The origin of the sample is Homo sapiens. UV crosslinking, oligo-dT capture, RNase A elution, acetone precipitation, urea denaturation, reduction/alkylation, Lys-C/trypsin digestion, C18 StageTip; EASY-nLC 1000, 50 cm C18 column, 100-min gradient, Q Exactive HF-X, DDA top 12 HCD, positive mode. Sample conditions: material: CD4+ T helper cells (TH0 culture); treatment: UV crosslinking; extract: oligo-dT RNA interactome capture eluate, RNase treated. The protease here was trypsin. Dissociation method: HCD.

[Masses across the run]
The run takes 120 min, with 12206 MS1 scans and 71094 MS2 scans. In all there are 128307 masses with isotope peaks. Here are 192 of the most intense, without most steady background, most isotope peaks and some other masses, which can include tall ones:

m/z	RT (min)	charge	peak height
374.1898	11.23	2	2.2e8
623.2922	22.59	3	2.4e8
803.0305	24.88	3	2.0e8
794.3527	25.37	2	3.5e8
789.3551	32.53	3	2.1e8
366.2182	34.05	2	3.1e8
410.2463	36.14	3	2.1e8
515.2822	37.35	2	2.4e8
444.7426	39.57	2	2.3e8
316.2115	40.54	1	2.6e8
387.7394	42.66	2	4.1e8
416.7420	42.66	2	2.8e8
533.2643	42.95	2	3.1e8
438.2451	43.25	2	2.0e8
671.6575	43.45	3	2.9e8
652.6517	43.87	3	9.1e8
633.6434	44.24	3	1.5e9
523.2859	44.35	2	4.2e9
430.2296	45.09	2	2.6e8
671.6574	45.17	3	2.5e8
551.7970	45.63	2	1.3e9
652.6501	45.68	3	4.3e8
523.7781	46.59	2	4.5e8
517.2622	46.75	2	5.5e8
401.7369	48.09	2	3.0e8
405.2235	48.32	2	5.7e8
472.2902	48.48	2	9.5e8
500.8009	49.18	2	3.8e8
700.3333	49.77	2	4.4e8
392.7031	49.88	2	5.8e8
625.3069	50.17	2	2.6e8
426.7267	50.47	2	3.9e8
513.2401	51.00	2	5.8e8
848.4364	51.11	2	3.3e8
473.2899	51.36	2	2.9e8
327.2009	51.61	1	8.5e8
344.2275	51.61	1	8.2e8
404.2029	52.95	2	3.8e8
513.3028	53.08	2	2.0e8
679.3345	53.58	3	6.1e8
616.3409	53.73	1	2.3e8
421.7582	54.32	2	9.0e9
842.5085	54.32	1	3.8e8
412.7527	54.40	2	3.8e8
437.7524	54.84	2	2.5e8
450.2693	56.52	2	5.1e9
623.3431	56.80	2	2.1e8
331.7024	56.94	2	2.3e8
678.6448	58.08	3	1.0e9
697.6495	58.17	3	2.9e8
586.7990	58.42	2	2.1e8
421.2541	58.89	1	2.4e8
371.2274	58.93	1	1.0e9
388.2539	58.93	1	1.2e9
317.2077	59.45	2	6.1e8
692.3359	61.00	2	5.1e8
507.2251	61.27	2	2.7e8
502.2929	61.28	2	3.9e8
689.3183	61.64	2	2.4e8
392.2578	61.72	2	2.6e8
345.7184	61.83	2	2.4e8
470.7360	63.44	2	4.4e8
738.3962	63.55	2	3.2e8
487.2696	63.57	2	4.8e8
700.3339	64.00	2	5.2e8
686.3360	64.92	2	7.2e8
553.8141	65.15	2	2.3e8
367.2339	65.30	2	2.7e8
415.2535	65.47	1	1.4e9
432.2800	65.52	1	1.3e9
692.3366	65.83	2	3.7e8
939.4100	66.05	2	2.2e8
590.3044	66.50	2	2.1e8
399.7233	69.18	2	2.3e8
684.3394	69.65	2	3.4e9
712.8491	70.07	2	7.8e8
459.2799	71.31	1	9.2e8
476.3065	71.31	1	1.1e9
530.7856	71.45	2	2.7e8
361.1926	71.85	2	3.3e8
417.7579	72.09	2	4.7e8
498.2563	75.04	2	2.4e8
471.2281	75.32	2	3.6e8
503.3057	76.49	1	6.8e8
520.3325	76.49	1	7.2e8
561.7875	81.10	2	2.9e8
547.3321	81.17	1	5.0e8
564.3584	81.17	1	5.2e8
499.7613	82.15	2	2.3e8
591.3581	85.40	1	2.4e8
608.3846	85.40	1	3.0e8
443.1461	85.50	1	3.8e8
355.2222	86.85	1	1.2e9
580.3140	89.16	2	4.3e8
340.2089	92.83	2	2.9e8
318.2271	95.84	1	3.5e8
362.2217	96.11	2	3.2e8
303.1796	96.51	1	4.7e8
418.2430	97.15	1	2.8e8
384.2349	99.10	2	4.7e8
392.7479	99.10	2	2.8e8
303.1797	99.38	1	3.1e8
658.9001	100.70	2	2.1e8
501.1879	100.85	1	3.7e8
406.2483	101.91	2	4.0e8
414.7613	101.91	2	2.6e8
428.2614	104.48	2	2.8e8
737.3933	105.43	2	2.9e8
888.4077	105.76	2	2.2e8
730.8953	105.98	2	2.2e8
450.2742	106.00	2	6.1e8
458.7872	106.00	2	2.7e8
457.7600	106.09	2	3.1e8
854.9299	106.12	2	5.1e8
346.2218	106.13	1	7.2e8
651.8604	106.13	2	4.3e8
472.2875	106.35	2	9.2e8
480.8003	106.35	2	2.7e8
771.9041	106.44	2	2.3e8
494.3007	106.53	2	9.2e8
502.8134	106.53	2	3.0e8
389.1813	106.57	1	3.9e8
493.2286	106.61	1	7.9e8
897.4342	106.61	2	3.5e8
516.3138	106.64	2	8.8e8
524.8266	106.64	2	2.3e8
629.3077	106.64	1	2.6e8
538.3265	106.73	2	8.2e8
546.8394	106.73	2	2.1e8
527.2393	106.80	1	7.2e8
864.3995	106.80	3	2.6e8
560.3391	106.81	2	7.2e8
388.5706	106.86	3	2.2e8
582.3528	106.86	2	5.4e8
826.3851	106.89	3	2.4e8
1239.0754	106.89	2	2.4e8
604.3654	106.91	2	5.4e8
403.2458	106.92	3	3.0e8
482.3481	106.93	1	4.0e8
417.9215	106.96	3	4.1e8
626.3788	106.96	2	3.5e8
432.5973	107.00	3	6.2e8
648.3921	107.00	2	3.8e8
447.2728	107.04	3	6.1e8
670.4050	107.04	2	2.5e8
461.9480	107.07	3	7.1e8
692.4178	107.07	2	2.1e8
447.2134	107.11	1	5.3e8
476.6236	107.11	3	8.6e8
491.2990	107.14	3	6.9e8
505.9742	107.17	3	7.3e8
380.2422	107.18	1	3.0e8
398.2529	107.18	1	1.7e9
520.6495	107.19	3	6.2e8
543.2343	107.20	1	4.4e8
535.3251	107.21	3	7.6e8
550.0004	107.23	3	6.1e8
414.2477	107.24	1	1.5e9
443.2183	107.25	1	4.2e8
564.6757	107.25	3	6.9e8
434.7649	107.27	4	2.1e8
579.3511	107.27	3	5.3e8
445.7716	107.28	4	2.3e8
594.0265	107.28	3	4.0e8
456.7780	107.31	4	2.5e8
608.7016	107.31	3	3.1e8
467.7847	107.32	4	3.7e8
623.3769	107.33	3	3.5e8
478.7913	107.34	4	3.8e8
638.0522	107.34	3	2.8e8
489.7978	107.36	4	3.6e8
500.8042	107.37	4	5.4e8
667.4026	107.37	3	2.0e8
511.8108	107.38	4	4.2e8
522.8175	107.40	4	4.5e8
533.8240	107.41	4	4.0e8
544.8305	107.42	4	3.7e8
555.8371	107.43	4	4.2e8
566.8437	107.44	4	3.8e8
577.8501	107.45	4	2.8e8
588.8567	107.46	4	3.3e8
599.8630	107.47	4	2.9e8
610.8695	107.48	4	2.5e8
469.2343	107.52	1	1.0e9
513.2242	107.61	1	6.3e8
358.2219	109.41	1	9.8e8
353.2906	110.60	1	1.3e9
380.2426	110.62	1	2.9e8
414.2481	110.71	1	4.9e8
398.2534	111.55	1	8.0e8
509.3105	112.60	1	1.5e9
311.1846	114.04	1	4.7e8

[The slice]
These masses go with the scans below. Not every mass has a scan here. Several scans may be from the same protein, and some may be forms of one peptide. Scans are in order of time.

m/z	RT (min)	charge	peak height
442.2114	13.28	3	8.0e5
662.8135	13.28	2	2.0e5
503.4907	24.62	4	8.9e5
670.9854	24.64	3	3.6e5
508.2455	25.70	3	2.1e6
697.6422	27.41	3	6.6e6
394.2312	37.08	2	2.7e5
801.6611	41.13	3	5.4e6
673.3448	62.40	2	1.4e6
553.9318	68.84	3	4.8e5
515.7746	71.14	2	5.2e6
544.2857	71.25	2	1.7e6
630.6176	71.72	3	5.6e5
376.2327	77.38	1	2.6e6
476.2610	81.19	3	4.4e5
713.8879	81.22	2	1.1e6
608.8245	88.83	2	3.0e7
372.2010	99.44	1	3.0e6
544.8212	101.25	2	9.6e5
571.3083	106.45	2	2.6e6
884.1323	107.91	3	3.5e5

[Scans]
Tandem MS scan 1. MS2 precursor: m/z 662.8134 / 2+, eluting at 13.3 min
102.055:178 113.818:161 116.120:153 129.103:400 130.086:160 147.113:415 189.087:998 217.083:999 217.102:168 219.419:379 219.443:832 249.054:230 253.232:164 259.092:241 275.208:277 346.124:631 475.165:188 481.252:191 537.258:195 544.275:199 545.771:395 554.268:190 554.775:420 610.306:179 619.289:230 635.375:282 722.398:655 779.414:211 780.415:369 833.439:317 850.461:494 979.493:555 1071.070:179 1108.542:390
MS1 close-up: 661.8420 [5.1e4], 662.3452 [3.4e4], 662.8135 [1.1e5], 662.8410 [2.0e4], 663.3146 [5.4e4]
Proposed sequence: SEEEQSSSSVKK
Match probability: 99%
From: Heterogeneous nuclear ribonucleoproteins C1/C2 (HNRNPC, P07910)
Peaks accounted for: y1 = 147.113, y2 = 275.208, y6 = 635.375, y7 = 722.398, y8 = 850.461, y9 = 979.493, y10 = 1108.542, y10^2 = 554.775, y11^2 = 619.289, b2 = 217.083, b3 = 346.124, b4 = 475.165, y1-18 = 129.103, y1-17 = 130.086, y8-17 = 833.439, y9-18^2 = 481.252, y10-18^2 = 545.771, a2 = 189.087, internal EE = 259.092, immonium E = 102.055

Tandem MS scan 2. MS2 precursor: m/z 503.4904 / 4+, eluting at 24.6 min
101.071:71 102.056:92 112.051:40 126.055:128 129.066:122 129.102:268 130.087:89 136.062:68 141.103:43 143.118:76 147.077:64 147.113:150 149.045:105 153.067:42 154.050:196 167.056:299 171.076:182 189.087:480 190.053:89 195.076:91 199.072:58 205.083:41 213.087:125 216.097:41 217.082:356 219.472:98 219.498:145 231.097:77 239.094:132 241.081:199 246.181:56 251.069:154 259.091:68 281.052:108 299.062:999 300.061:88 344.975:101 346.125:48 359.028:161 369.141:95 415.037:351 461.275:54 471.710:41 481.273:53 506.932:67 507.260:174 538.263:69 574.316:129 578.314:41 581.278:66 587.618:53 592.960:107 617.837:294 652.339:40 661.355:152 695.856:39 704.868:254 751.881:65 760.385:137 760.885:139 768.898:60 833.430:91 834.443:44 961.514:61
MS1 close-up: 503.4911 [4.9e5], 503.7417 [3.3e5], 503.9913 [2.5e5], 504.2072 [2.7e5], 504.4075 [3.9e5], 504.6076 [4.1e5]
Relative to scan 1, this peptide measures about 686.32 Da heavier. Shared peaks include scan 1's b2, b3 and y1.
Proposed sequence: SEEEQSSSSVKKDETNVK
Match probability: 99%
From: Heterogeneous nuclear ribonucleoproteins C1/C2 (HNRNPC, P07910)
Peaks accounted for: y1 = 147.113, y2 = 246.181, y4 = 461.275, y7 = 833.430, y8^2 = 481.273, y10^2 = 574.316, y11^2 = 617.837, y12^2 = 661.355, y13^2 = 704.868, y14^2 = 768.898, b2 = 217.082, b3 = 346.125, y1-18 = 129.102, y1-17 = 130.087, y12-18^2 = 652.339, y13-18^2 = 695.856, y14-17^2 = 760.385, b2-18 = 199.072, a2 = 189.087, immonium Q = 101.071, immonium E = 102.056, y14-17^2 13C = 760.885

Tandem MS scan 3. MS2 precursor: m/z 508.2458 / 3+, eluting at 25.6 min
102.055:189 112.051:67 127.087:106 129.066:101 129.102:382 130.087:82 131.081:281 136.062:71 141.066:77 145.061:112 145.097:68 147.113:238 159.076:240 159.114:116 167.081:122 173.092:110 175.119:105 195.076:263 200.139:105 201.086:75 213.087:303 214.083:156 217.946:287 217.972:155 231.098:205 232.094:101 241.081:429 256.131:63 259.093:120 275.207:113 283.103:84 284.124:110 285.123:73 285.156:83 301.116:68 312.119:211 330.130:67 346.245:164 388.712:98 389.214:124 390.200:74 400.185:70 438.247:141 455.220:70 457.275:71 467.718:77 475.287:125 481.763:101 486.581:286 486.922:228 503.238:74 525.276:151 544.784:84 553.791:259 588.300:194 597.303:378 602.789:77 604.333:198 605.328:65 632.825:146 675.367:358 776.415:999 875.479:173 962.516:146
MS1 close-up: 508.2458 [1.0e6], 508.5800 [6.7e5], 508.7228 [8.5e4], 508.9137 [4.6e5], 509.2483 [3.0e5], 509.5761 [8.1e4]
Proposed sequence: EEASGSSVTAEEAKK
Match probability: 99%
From: X-ray repair cross-complementing protein 5 (XRCC5, P13010)
Peaks accounted for: y1 = 147.113, y2 = 275.207, y3 = 346.245, y4 = 475.287, y5 = 604.333, y6 = 675.367, y7 = 776.415, y7^2 = 388.712, y8 = 875.479, y8^2 = 438.247, y9 = 962.516, y9^2 = 481.763, y10^2 = 525.276, y11^2 = 553.791, y12^2 = 597.303, y13^2 = 632.825, b2 = 259.093, b3 = 330.130, y1-18 = 129.102, y1-17 = 130.087, y4-18 = 457.275, y11-18^2 = 544.784, y12-18^2 = 588.300, b2-18 = 241.081, b3-18 = 312.119, a1 = 102.055, a2 = 231.098, internal AS-28 = 131.081, internal AS-18 = 141.066, internal SG = 145.061, internal TA-28 = 145.097, internal AS = 159.076, internal TA = 173.092, internal AK = 200.139, internal EA = 201.086, internal SGS-18 = 214.083, internal SGS = 232.094

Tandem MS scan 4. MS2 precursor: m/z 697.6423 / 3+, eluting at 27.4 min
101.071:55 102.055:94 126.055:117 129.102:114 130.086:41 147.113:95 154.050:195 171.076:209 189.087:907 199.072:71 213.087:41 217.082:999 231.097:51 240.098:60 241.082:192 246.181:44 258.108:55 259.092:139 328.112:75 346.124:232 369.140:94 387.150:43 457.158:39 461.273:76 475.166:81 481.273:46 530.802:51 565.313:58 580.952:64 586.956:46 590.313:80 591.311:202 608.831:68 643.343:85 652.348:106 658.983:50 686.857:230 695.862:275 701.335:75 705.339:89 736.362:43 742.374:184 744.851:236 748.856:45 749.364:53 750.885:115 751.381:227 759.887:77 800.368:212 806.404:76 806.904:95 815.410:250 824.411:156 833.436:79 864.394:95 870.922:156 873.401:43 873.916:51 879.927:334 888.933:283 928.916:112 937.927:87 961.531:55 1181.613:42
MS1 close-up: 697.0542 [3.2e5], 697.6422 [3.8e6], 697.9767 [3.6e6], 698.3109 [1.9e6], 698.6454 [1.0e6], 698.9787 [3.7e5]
Compared with scan 2, this peptide measures about 79.97 Da heavier. Recurring here: that scan's b2, b3, y1, y2, y4, y7 and y8^2. Shifted by that mass, divided by the ion's charge: scan 2's y12^2 to 701.335, y13^2 to 744.851.
Proposed sequence: SEEEQSSSS(+79.97)VKKDETNVK
Match probability: 80%
Other possibilities: SEEEQSSS(+79.97)SVKKDETNVK (prob. 15%)
Same sequence; the site is what is uncertain.
From: Heterogeneous nuclear ribonucleoproteins C1/C2 (HNRNPC, P07910)
Fragments explained for the leading candidate: y1 = 147.113, y2 = 246.181, y4 = 461.273, y5 = 590.313, y6 = 705.339, y7 = 833.436, y8 = 961.531, y8^2 = 481.273, y9^2 = 530.802, y12^2 = 701.335, y13^2 = 744.851, y15^2 = 873.401, y16^2 = 937.927, b2 = 217.082, b3 = 346.124, b4 = 475.166, y1-18 = 129.102, y1-17 = 130.086, y10-98^2 = 565.313, y11-98^2 = 608.831, y12-98^2 = 652.348, y13-98^2 = 695.862, y14-98^2 = 759.887, y14-17^2 = 800.368, y15-98^2 = 824.411, y15-18^2 = 864.394, y16-98^2 = 888.933, y16-18^2 = 928.916, b2-18 = 199.072, b3-18 = 328.112, b4-18 = 457.158, a2 = 189.087, internal ET-18 = 213.087, internal ET = 231.097, internal EQ-18 = 240.098, internal EE-18 = 241.082, internal EQ = 258.108, internal EE = 259.092, internal EEQ-18 = 369.140, internal EEQ = 387.150, immonium Q = 101.071, immonium E = 102.055

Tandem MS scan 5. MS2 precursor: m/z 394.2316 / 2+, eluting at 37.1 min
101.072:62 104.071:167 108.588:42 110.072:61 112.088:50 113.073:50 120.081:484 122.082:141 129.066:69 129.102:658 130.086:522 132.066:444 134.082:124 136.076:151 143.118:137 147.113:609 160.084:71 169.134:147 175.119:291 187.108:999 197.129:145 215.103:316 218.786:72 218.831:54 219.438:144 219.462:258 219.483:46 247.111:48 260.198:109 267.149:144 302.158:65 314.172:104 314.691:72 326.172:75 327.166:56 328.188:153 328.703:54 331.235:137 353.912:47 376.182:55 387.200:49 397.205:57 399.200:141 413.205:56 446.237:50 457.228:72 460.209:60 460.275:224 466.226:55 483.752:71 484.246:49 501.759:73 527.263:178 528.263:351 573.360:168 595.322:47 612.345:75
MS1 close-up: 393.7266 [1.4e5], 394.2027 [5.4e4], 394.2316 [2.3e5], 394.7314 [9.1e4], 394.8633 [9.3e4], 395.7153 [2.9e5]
Proposed sequence: DVLEAIK
Match probability: 95%
From: Dual specificity protein phosphatase 15 (DUSP15, Q9H1R2)
Peaks accounted for: y1 = 147.113, y2 = 260.198, y3 = 331.235, y4 = 460.275, y5 = 573.360, b2 = 215.103, b3 = 328.188, b4 = 457.228, b5 = 528.263, y1-18 = 129.102, y1-17 = 130.086, a2 = 187.108, internal LEA = 314.172

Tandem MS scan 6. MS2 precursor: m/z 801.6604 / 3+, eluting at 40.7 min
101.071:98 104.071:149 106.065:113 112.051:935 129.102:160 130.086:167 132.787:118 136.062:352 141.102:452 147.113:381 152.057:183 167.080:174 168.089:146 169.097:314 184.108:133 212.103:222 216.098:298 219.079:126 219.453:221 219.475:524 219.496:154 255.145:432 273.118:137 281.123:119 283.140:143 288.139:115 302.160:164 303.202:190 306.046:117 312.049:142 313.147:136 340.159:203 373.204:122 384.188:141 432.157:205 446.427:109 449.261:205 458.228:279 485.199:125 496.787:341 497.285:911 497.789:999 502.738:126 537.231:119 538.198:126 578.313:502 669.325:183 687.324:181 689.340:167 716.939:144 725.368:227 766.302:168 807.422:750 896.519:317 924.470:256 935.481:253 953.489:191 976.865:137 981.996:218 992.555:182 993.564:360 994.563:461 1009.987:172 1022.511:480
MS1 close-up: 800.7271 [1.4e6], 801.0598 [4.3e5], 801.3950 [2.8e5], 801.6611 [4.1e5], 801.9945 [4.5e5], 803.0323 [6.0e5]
Proposed sequence: no peptide assigned

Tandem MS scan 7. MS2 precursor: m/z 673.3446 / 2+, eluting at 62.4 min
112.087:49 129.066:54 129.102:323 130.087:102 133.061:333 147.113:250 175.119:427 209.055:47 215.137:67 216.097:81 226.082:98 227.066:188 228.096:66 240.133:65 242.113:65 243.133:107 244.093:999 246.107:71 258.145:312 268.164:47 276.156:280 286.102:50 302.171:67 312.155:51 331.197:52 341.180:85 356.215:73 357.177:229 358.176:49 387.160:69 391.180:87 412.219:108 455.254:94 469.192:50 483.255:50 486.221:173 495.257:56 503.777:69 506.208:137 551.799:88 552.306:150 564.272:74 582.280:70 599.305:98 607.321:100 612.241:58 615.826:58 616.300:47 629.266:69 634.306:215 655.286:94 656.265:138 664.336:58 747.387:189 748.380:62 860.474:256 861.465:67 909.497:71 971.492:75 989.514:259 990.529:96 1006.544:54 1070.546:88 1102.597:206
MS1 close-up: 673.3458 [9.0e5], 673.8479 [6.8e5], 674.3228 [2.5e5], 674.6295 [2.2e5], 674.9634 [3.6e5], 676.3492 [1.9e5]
Proposed sequence: DQLELIKDDEK
Match probability: 99%
From: Heterogeneous nuclear ribonucleoproteins C1/C2 (HNRNPC, P07910) (or a close relative)
Peaks accounted for: y1 = 147.113, y2 = 276.156, y3 = 391.180, y4 = 506.208, y5 = 634.306, y6 = 747.387, y7 = 860.474, y8 = 989.514, y8^2 = 495.257, y9 = 1102.597, y9^2 = 551.799, y10^2 = 615.826, b2 = 244.093, b3 = 357.177, b4 = 486.221, b5 = 599.305, b9 = 1070.546, y1-18 = 129.102, y1-17 = 130.087, y2-18 = 258.145, y5-18 = 616.300, y8-18 = 971.492, y10-17^2 = 607.321, b2-18 = 226.082, b2-17 = 227.066, b4-17 = 469.192, b5-17 = 582.280, a2 = 216.097, parent-18^2 = 664.336, internal LE-28 = 215.137, internal LE = 243.133

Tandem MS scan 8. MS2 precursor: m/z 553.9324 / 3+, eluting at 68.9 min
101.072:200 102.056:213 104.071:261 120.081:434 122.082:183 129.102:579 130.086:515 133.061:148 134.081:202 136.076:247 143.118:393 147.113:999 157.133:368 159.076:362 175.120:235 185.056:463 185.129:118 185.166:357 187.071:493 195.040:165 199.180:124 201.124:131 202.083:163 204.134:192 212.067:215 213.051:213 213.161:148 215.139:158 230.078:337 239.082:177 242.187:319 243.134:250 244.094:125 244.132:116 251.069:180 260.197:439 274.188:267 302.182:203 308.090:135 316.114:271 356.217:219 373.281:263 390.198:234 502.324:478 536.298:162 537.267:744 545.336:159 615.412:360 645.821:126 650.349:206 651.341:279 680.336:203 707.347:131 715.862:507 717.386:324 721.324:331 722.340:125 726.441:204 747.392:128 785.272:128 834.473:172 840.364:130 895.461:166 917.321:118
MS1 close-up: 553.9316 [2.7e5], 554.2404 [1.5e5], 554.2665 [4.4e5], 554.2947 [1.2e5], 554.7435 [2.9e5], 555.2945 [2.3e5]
Proposed sequence: DNEDRGDDQLELIK
Match probability: 99%
From: Heterogeneous nuclear ribonucleoproteins C1/C2 (HNRNPC, P07910)
Peaks accounted for: y1 = 147.113, y2 = 260.197, y3 = 373.281, y4 = 502.324, y5 = 615.412, y11^2 = 651.341, y12^2 = 715.862, b2 = 230.078, b8 = 917.321, y1-18 = 129.102, y1-17 = 130.086, y2-18 = 242.187, y6-17 = 726.441, y12-17^2 = 707.347, b2-18 = 212.067, b2-17 = 213.051, b7-17 = 785.272, a2 = 202.083, internal LEL = 356.217, immonium Q = 101.072, immonium E = 102.056

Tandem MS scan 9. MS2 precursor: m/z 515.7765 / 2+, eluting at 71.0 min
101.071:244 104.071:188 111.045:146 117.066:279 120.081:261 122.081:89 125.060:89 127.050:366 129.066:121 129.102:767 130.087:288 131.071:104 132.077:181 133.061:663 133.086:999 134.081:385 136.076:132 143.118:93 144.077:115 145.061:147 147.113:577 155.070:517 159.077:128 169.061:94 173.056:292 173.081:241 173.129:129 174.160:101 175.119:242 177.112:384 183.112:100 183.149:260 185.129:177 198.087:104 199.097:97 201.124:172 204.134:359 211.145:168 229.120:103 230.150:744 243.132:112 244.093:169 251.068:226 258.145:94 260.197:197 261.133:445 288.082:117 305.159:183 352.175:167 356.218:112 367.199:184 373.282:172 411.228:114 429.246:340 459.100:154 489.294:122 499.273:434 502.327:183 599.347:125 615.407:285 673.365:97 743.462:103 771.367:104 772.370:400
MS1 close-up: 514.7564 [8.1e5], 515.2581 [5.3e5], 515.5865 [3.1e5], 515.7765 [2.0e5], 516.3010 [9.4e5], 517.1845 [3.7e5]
Relative to scan 8, the neutral mass is about 629.24 Da lighter. Recurring here: scan 8's y1, y2, y3, y4 and y5. Moved by the same mass: scan 8's b8 to 288.082 (b3 here).
Proposed sequence: GDDQLELIK
Match probability: 99%
From: Heterogeneous nuclear ribonucleoproteins C1/C2 (HNRNPC, P07910) (or a close relative)
Peaks accounted for: y1 = 147.113, y2 = 260.197, y3 = 373.282, y4 = 502.327, y5 = 615.407, y6 = 743.462, b2 = 173.056, b3 = 288.082, y1-18 = 129.102, y1-17 = 130.087, a2 = 145.061, immonium Q = 101.071

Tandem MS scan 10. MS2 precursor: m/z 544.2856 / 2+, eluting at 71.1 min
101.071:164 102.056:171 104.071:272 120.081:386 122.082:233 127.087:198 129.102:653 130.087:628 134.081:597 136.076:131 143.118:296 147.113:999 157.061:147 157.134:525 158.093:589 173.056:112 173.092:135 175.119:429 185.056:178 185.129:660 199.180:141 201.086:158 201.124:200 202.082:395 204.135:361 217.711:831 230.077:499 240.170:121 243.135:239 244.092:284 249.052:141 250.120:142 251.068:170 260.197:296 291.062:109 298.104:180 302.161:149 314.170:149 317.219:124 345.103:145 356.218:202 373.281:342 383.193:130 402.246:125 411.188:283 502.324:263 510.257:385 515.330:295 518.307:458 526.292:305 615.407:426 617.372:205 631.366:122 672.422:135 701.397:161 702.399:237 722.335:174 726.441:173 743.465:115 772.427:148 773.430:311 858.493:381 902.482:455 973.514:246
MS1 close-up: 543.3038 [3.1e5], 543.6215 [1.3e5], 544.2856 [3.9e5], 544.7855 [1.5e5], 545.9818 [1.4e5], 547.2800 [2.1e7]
Against scan 9, the neutral mass is about 57.02 Da heavier. Shared peaks include scan 9's y1, y2, y3, y4, y5 and y6. Moved by the same mass: that scan's b2 to 230.077, b3 to 345.103.
Proposed sequence: (+57.02)-GDDQLELIK
Match probability: 65%
Other possibilities: GD(+57.02)DQLELIK (prob. 20%)
Same sequence; the site is what is uncertain.
From: Heterogeneous nuclear ribonucleoproteins C1/C2 (HNRNPC, P07910) (or a close relative)
Fragments explained for the leading candidate: y1 = 147.113, y2 = 260.197, y3 = 373.281, y4 = 502.324, y5 = 615.407, y6 = 743.465, y7 = 858.493, y8 = 973.514, b2 = 230.077, b3 = 345.103, y1-18 = 129.102, y1-17 = 130.087, y6-17 = 726.441, a2 = 202.082, internal LEL = 356.218, immonium Q = 101.071, immonium E = 102.056

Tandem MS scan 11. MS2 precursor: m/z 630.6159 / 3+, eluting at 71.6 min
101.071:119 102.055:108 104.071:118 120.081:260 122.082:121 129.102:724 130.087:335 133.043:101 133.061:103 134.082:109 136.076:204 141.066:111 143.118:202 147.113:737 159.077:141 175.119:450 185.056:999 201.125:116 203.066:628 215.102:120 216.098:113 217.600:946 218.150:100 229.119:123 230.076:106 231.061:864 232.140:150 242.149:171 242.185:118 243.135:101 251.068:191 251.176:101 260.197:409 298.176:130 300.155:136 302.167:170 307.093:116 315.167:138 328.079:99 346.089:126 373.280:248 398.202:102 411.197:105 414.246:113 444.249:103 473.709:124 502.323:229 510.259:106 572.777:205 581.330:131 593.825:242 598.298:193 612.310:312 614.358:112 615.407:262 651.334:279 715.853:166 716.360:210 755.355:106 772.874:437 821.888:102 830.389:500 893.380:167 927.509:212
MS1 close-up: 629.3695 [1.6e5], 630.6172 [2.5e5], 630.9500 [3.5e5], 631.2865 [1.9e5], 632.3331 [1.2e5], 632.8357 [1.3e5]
Compared with scan 8, this peptide measures about 230.05 Da heavier. The peaks in common include scan 8's y1, y2, y3, y4, y5, y11^2 and y12^2.
Proposed sequence: DDDNEDRGDDQLELIK
Match probability: 99%
From: Heterogeneous nuclear ribonucleoproteins C1/C2 (HNRNPC, P07910)
Peaks accounted for: y1 = 147.113, y2 = 260.197, y3 = 373.280, y4 = 502.323, y5 = 615.407, y10^2 = 593.825, y11^2 = 651.334, y12^2 = 715.853, y13^2 = 772.874, y14^2 = 830.389, b2 = 231.061, b3 = 346.089, y1-18 = 129.102, y1-17 = 130.087, y2-18 = 242.185, y14-17^2 = 821.888, b3-18 = 328.079, a2 = 203.066, immonium Q = 101.071, immonium E = 102.055, y12^2 13C = 716.360

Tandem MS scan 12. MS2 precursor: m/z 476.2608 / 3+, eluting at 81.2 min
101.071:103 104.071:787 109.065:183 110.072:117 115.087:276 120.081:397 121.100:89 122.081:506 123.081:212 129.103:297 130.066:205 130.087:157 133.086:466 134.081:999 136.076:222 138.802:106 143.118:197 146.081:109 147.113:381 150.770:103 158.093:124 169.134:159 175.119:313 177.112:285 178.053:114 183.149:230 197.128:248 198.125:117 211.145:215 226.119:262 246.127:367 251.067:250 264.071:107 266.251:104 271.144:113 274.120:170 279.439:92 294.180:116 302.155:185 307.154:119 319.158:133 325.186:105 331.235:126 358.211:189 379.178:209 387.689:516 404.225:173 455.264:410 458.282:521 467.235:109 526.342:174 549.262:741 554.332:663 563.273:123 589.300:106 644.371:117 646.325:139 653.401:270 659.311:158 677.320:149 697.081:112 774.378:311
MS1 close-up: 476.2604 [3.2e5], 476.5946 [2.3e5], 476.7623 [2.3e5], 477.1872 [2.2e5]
Proposed sequence: VPPLFVPQGTSER
Match probability: 99%
From: Protein mono-ADP-ribosyltransferase PARP12 (PARP12, Q9H0J9)
Peaks accounted for: y1 = 175.119, y5 = 549.262, y6 = 677.320, y7 = 774.378, y7^2 = 387.689, b2 = 197.128, b3 = 294.180, b5 = 554.332, b6 = 653.401, y1-17 = 158.093, y6-18 = 659.311, y7-17^2 = 379.178, a2 = 169.134, internal VPQ = 325.186, internal PLF = 358.211, internal PPLF = 455.264, immonium Q = 101.071, immonium F = 120.081

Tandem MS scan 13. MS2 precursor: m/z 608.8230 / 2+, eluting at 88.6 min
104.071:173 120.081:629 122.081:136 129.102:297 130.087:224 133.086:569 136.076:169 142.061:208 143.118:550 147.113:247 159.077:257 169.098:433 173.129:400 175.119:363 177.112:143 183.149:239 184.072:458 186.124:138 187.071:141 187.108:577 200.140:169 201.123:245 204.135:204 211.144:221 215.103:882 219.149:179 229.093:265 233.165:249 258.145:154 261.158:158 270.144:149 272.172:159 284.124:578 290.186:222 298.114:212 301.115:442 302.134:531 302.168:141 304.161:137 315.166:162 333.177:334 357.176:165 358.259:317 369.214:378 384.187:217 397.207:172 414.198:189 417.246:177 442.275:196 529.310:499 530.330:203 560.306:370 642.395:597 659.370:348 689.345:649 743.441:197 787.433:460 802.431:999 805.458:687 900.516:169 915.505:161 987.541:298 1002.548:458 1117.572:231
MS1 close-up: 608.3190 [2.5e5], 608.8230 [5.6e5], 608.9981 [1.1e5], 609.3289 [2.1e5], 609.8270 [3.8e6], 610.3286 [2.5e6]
Proposed sequence: VDSLLENLE(+57.02)K
Match probability: 75%
From: Heterogeneous nuclear ribonucleoproteins C1/C2 (HNRNPC, P07910) (or a close relative), if the peptide is right
Peaks accounted for: y1 = 147.113, y2 = 333.177, y4 = 560.306, y5 = 689.345, y6 = 802.431, y8 = 1002.548, y9 = 1117.572, b2 = 215.103, b3 = 302.134, y1-18 = 129.102, y1-17 = 130.087, y2-18 = 315.166, b3-18 = 284.124, b4-18 = 397.207, a2 = 187.108, internal LEN = 357.176, internal NLE(+57.02) = 414.198

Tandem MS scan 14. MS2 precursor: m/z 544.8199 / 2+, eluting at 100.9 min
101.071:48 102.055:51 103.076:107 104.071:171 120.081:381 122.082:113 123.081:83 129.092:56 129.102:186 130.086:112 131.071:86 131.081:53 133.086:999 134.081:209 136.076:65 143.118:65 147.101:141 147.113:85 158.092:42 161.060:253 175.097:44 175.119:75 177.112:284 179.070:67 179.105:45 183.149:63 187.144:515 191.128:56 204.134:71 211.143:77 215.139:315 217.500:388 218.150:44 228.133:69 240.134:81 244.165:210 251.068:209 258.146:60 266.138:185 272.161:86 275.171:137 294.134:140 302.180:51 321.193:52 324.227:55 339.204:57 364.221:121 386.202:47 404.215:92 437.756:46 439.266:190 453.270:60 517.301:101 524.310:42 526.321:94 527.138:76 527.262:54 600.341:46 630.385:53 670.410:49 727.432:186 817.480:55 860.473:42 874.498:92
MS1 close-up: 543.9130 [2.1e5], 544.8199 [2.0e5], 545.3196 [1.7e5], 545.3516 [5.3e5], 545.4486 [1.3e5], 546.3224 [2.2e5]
Proposed sequence: TLFPLIE(+57.02)AK
Match probability: 65%
From: X-ray repair cross-complementing protein 5 (XRCC5, P13010), if the peptide is right
Peaks accounted for: y1 = 147.113, y2 = 218.150, y3 = 404.215, y4 = 517.301, y5 = 630.385, y6 = 727.432, y6^2 = 364.221, y7 = 874.498, y7^2 = 437.756, b2 = 215.139, y1-18 = 129.102, y1-17 = 130.086, y3-18 = 386.202, a2 = 187.144, internal PLI = 324.227, immonium F = 120.081

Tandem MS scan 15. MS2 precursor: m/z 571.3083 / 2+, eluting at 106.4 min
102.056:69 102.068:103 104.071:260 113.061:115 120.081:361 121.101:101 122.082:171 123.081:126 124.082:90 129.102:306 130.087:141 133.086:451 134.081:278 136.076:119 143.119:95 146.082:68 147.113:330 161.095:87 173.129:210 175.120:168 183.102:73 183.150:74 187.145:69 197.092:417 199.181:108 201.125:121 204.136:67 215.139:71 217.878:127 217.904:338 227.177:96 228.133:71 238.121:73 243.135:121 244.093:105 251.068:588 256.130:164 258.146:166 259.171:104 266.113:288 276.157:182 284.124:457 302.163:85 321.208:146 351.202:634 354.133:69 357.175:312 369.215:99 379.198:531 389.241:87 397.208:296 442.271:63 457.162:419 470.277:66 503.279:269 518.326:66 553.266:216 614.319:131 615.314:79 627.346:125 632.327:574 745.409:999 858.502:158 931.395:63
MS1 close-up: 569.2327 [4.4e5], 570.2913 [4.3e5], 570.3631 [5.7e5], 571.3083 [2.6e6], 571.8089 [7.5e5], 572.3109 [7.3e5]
Proposed sequence: VD(-18.01)SLLENLEK
Match probability: 85%
From: Heterogeneous nuclear ribonucleoproteins C1/C2 (HNRNPC, P07910) (or a close relative)
Peaks accounted for: y1 = 147.113, y2 = 276.157, y3 = 389.241, y4 = 503.279, y5 = 632.327, y6 = 745.409, y7 = 858.502, b2 = 197.092, b3 = 284.124, b4 = 397.208, y1-18 = 129.102, y1-17 = 130.087, y2-18 = 258.146, y5-18 = 614.319, b3-18 = 266.113, b4-18 = 379.198, a3 = 256.130, a4 = 369.215, internal LEN = 357.175, immonium E = 102.056

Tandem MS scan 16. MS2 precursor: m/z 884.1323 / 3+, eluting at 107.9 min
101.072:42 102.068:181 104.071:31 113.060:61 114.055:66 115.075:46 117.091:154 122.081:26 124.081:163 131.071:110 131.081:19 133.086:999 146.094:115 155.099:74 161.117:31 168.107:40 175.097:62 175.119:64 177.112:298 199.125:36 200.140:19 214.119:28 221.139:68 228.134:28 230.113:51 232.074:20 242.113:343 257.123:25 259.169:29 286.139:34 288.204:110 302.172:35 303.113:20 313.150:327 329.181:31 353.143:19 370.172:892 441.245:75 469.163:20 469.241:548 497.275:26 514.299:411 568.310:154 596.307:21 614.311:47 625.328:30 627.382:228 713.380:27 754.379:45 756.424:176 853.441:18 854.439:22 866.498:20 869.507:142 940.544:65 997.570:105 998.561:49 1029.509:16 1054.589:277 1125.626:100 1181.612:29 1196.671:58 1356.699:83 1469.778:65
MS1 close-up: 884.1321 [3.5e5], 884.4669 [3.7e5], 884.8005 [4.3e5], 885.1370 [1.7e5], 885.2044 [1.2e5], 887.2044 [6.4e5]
Proposed sequence: (+42.01)-AQAGVVGEVTQVLC(+57.02)AAGGALELPELR
Match probability: 99%
From: Protein mono-ADP-ribosyltransferase PARP12 (PARP12, Q9H0J9)
Peaks accounted for: y1 = 175.119, y2 = 288.204, y4 = 514.299, y5 = 627.382, y6 = 756.424, y7 = 869.507, y8 = 940.544, y9 = 997.570, y10 = 1054.589, y11 = 1125.626, y12 = 1196.671, y13 = 1356.699, y14 = 1469.778, b1 = 114.055, b2 = 242.113, b3 = 313.150, b4 = 370.172, b5 = 469.241, b6 = 568.310, b7 = 625.328, b8 = 754.379, b9 = 853.441, b12 = 1181.612, y4-17 = 497.275, b4-17 = 353.143, a2 = 214.119, a5 = 441.245, internal QV-28 = 200.140, internal QV = 228.134, internal TQ = 230.113, internal C(+57.02)A = 232.074, internal QAG = 257.123, internal VGE = 286.139, internal C(+57.02)AA = 303.113, internal VTQ = 329.181, immonium Q = 101.072

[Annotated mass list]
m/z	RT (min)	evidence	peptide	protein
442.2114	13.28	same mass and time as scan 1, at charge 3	SEEEQSSSSVKK	HNRNPC
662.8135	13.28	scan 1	SEEEQSSSSVKK	HNRNPC
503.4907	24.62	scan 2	SEEEQSSSSVKKDETNVK	HNRNPC
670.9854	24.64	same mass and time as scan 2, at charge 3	SEEEQSSSSVKKDETNVK	HNRNPC
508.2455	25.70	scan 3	EEASGSSVTAEEAKK	XRCC5
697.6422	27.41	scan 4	SEEEQSSSS(+79.97)VKKDETNVK (site uncertain)	HNRNPC
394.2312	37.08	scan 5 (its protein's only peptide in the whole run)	DVLEAIK	DUSP15 (rests on one peptide)
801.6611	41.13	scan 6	unknown	-
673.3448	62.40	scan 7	DQLELIKDDEK	HNRNPC (or a close relative)
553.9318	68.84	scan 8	DNEDRGDDQLELIK	HNRNPC
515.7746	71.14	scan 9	GDDQLELIK	HNRNPC (or a close relative)
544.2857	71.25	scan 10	(+57.02)-GDDQLELIK (site uncertain)	HNRNPC (or a close relative)
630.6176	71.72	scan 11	DDDNEDRGDDQLELIK	HNRNPC
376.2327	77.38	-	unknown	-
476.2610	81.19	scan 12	VPPLFVPQGTSER	PARP12
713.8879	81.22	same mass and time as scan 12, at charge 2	VPPLFVPQGTSER	PARP12
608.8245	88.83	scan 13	VDSLLENLE(+57.02)K (uncertain)	HNRNPC (or a close relative), if the peptide is right
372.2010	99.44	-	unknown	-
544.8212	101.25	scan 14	TLFPLIE(+57.02)AK (uncertain)	XRCC5, if the peptide is right
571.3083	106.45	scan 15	VD(-18.01)SLLENLEK	HNRNPC (or a close relative)
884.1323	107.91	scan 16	(+42.01)-AQAGVVGEVTQVLC(+57.02)AAGGALELPELR	PARP12

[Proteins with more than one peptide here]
- Scans 1, 2, 4, 7, 8, 9, 10, 11 and 15: 7 peptides of Heterogeneous nuclear ribonucleoproteins C1/C2 (HNRNPC, P07910). These scans cover residues 207-216, 233-250 and 269-288 of its 306 residues. 3 of the peptides could also come from a close relative. Scan 13 may belong here too.
- Scans 12 and 16: 2 peptides of Protein mono-ADP-ribosyltransferase PARP12 (PARP12, Q9H0J9). These scans cover residues 2-27 and 243-255 of its 701 residues.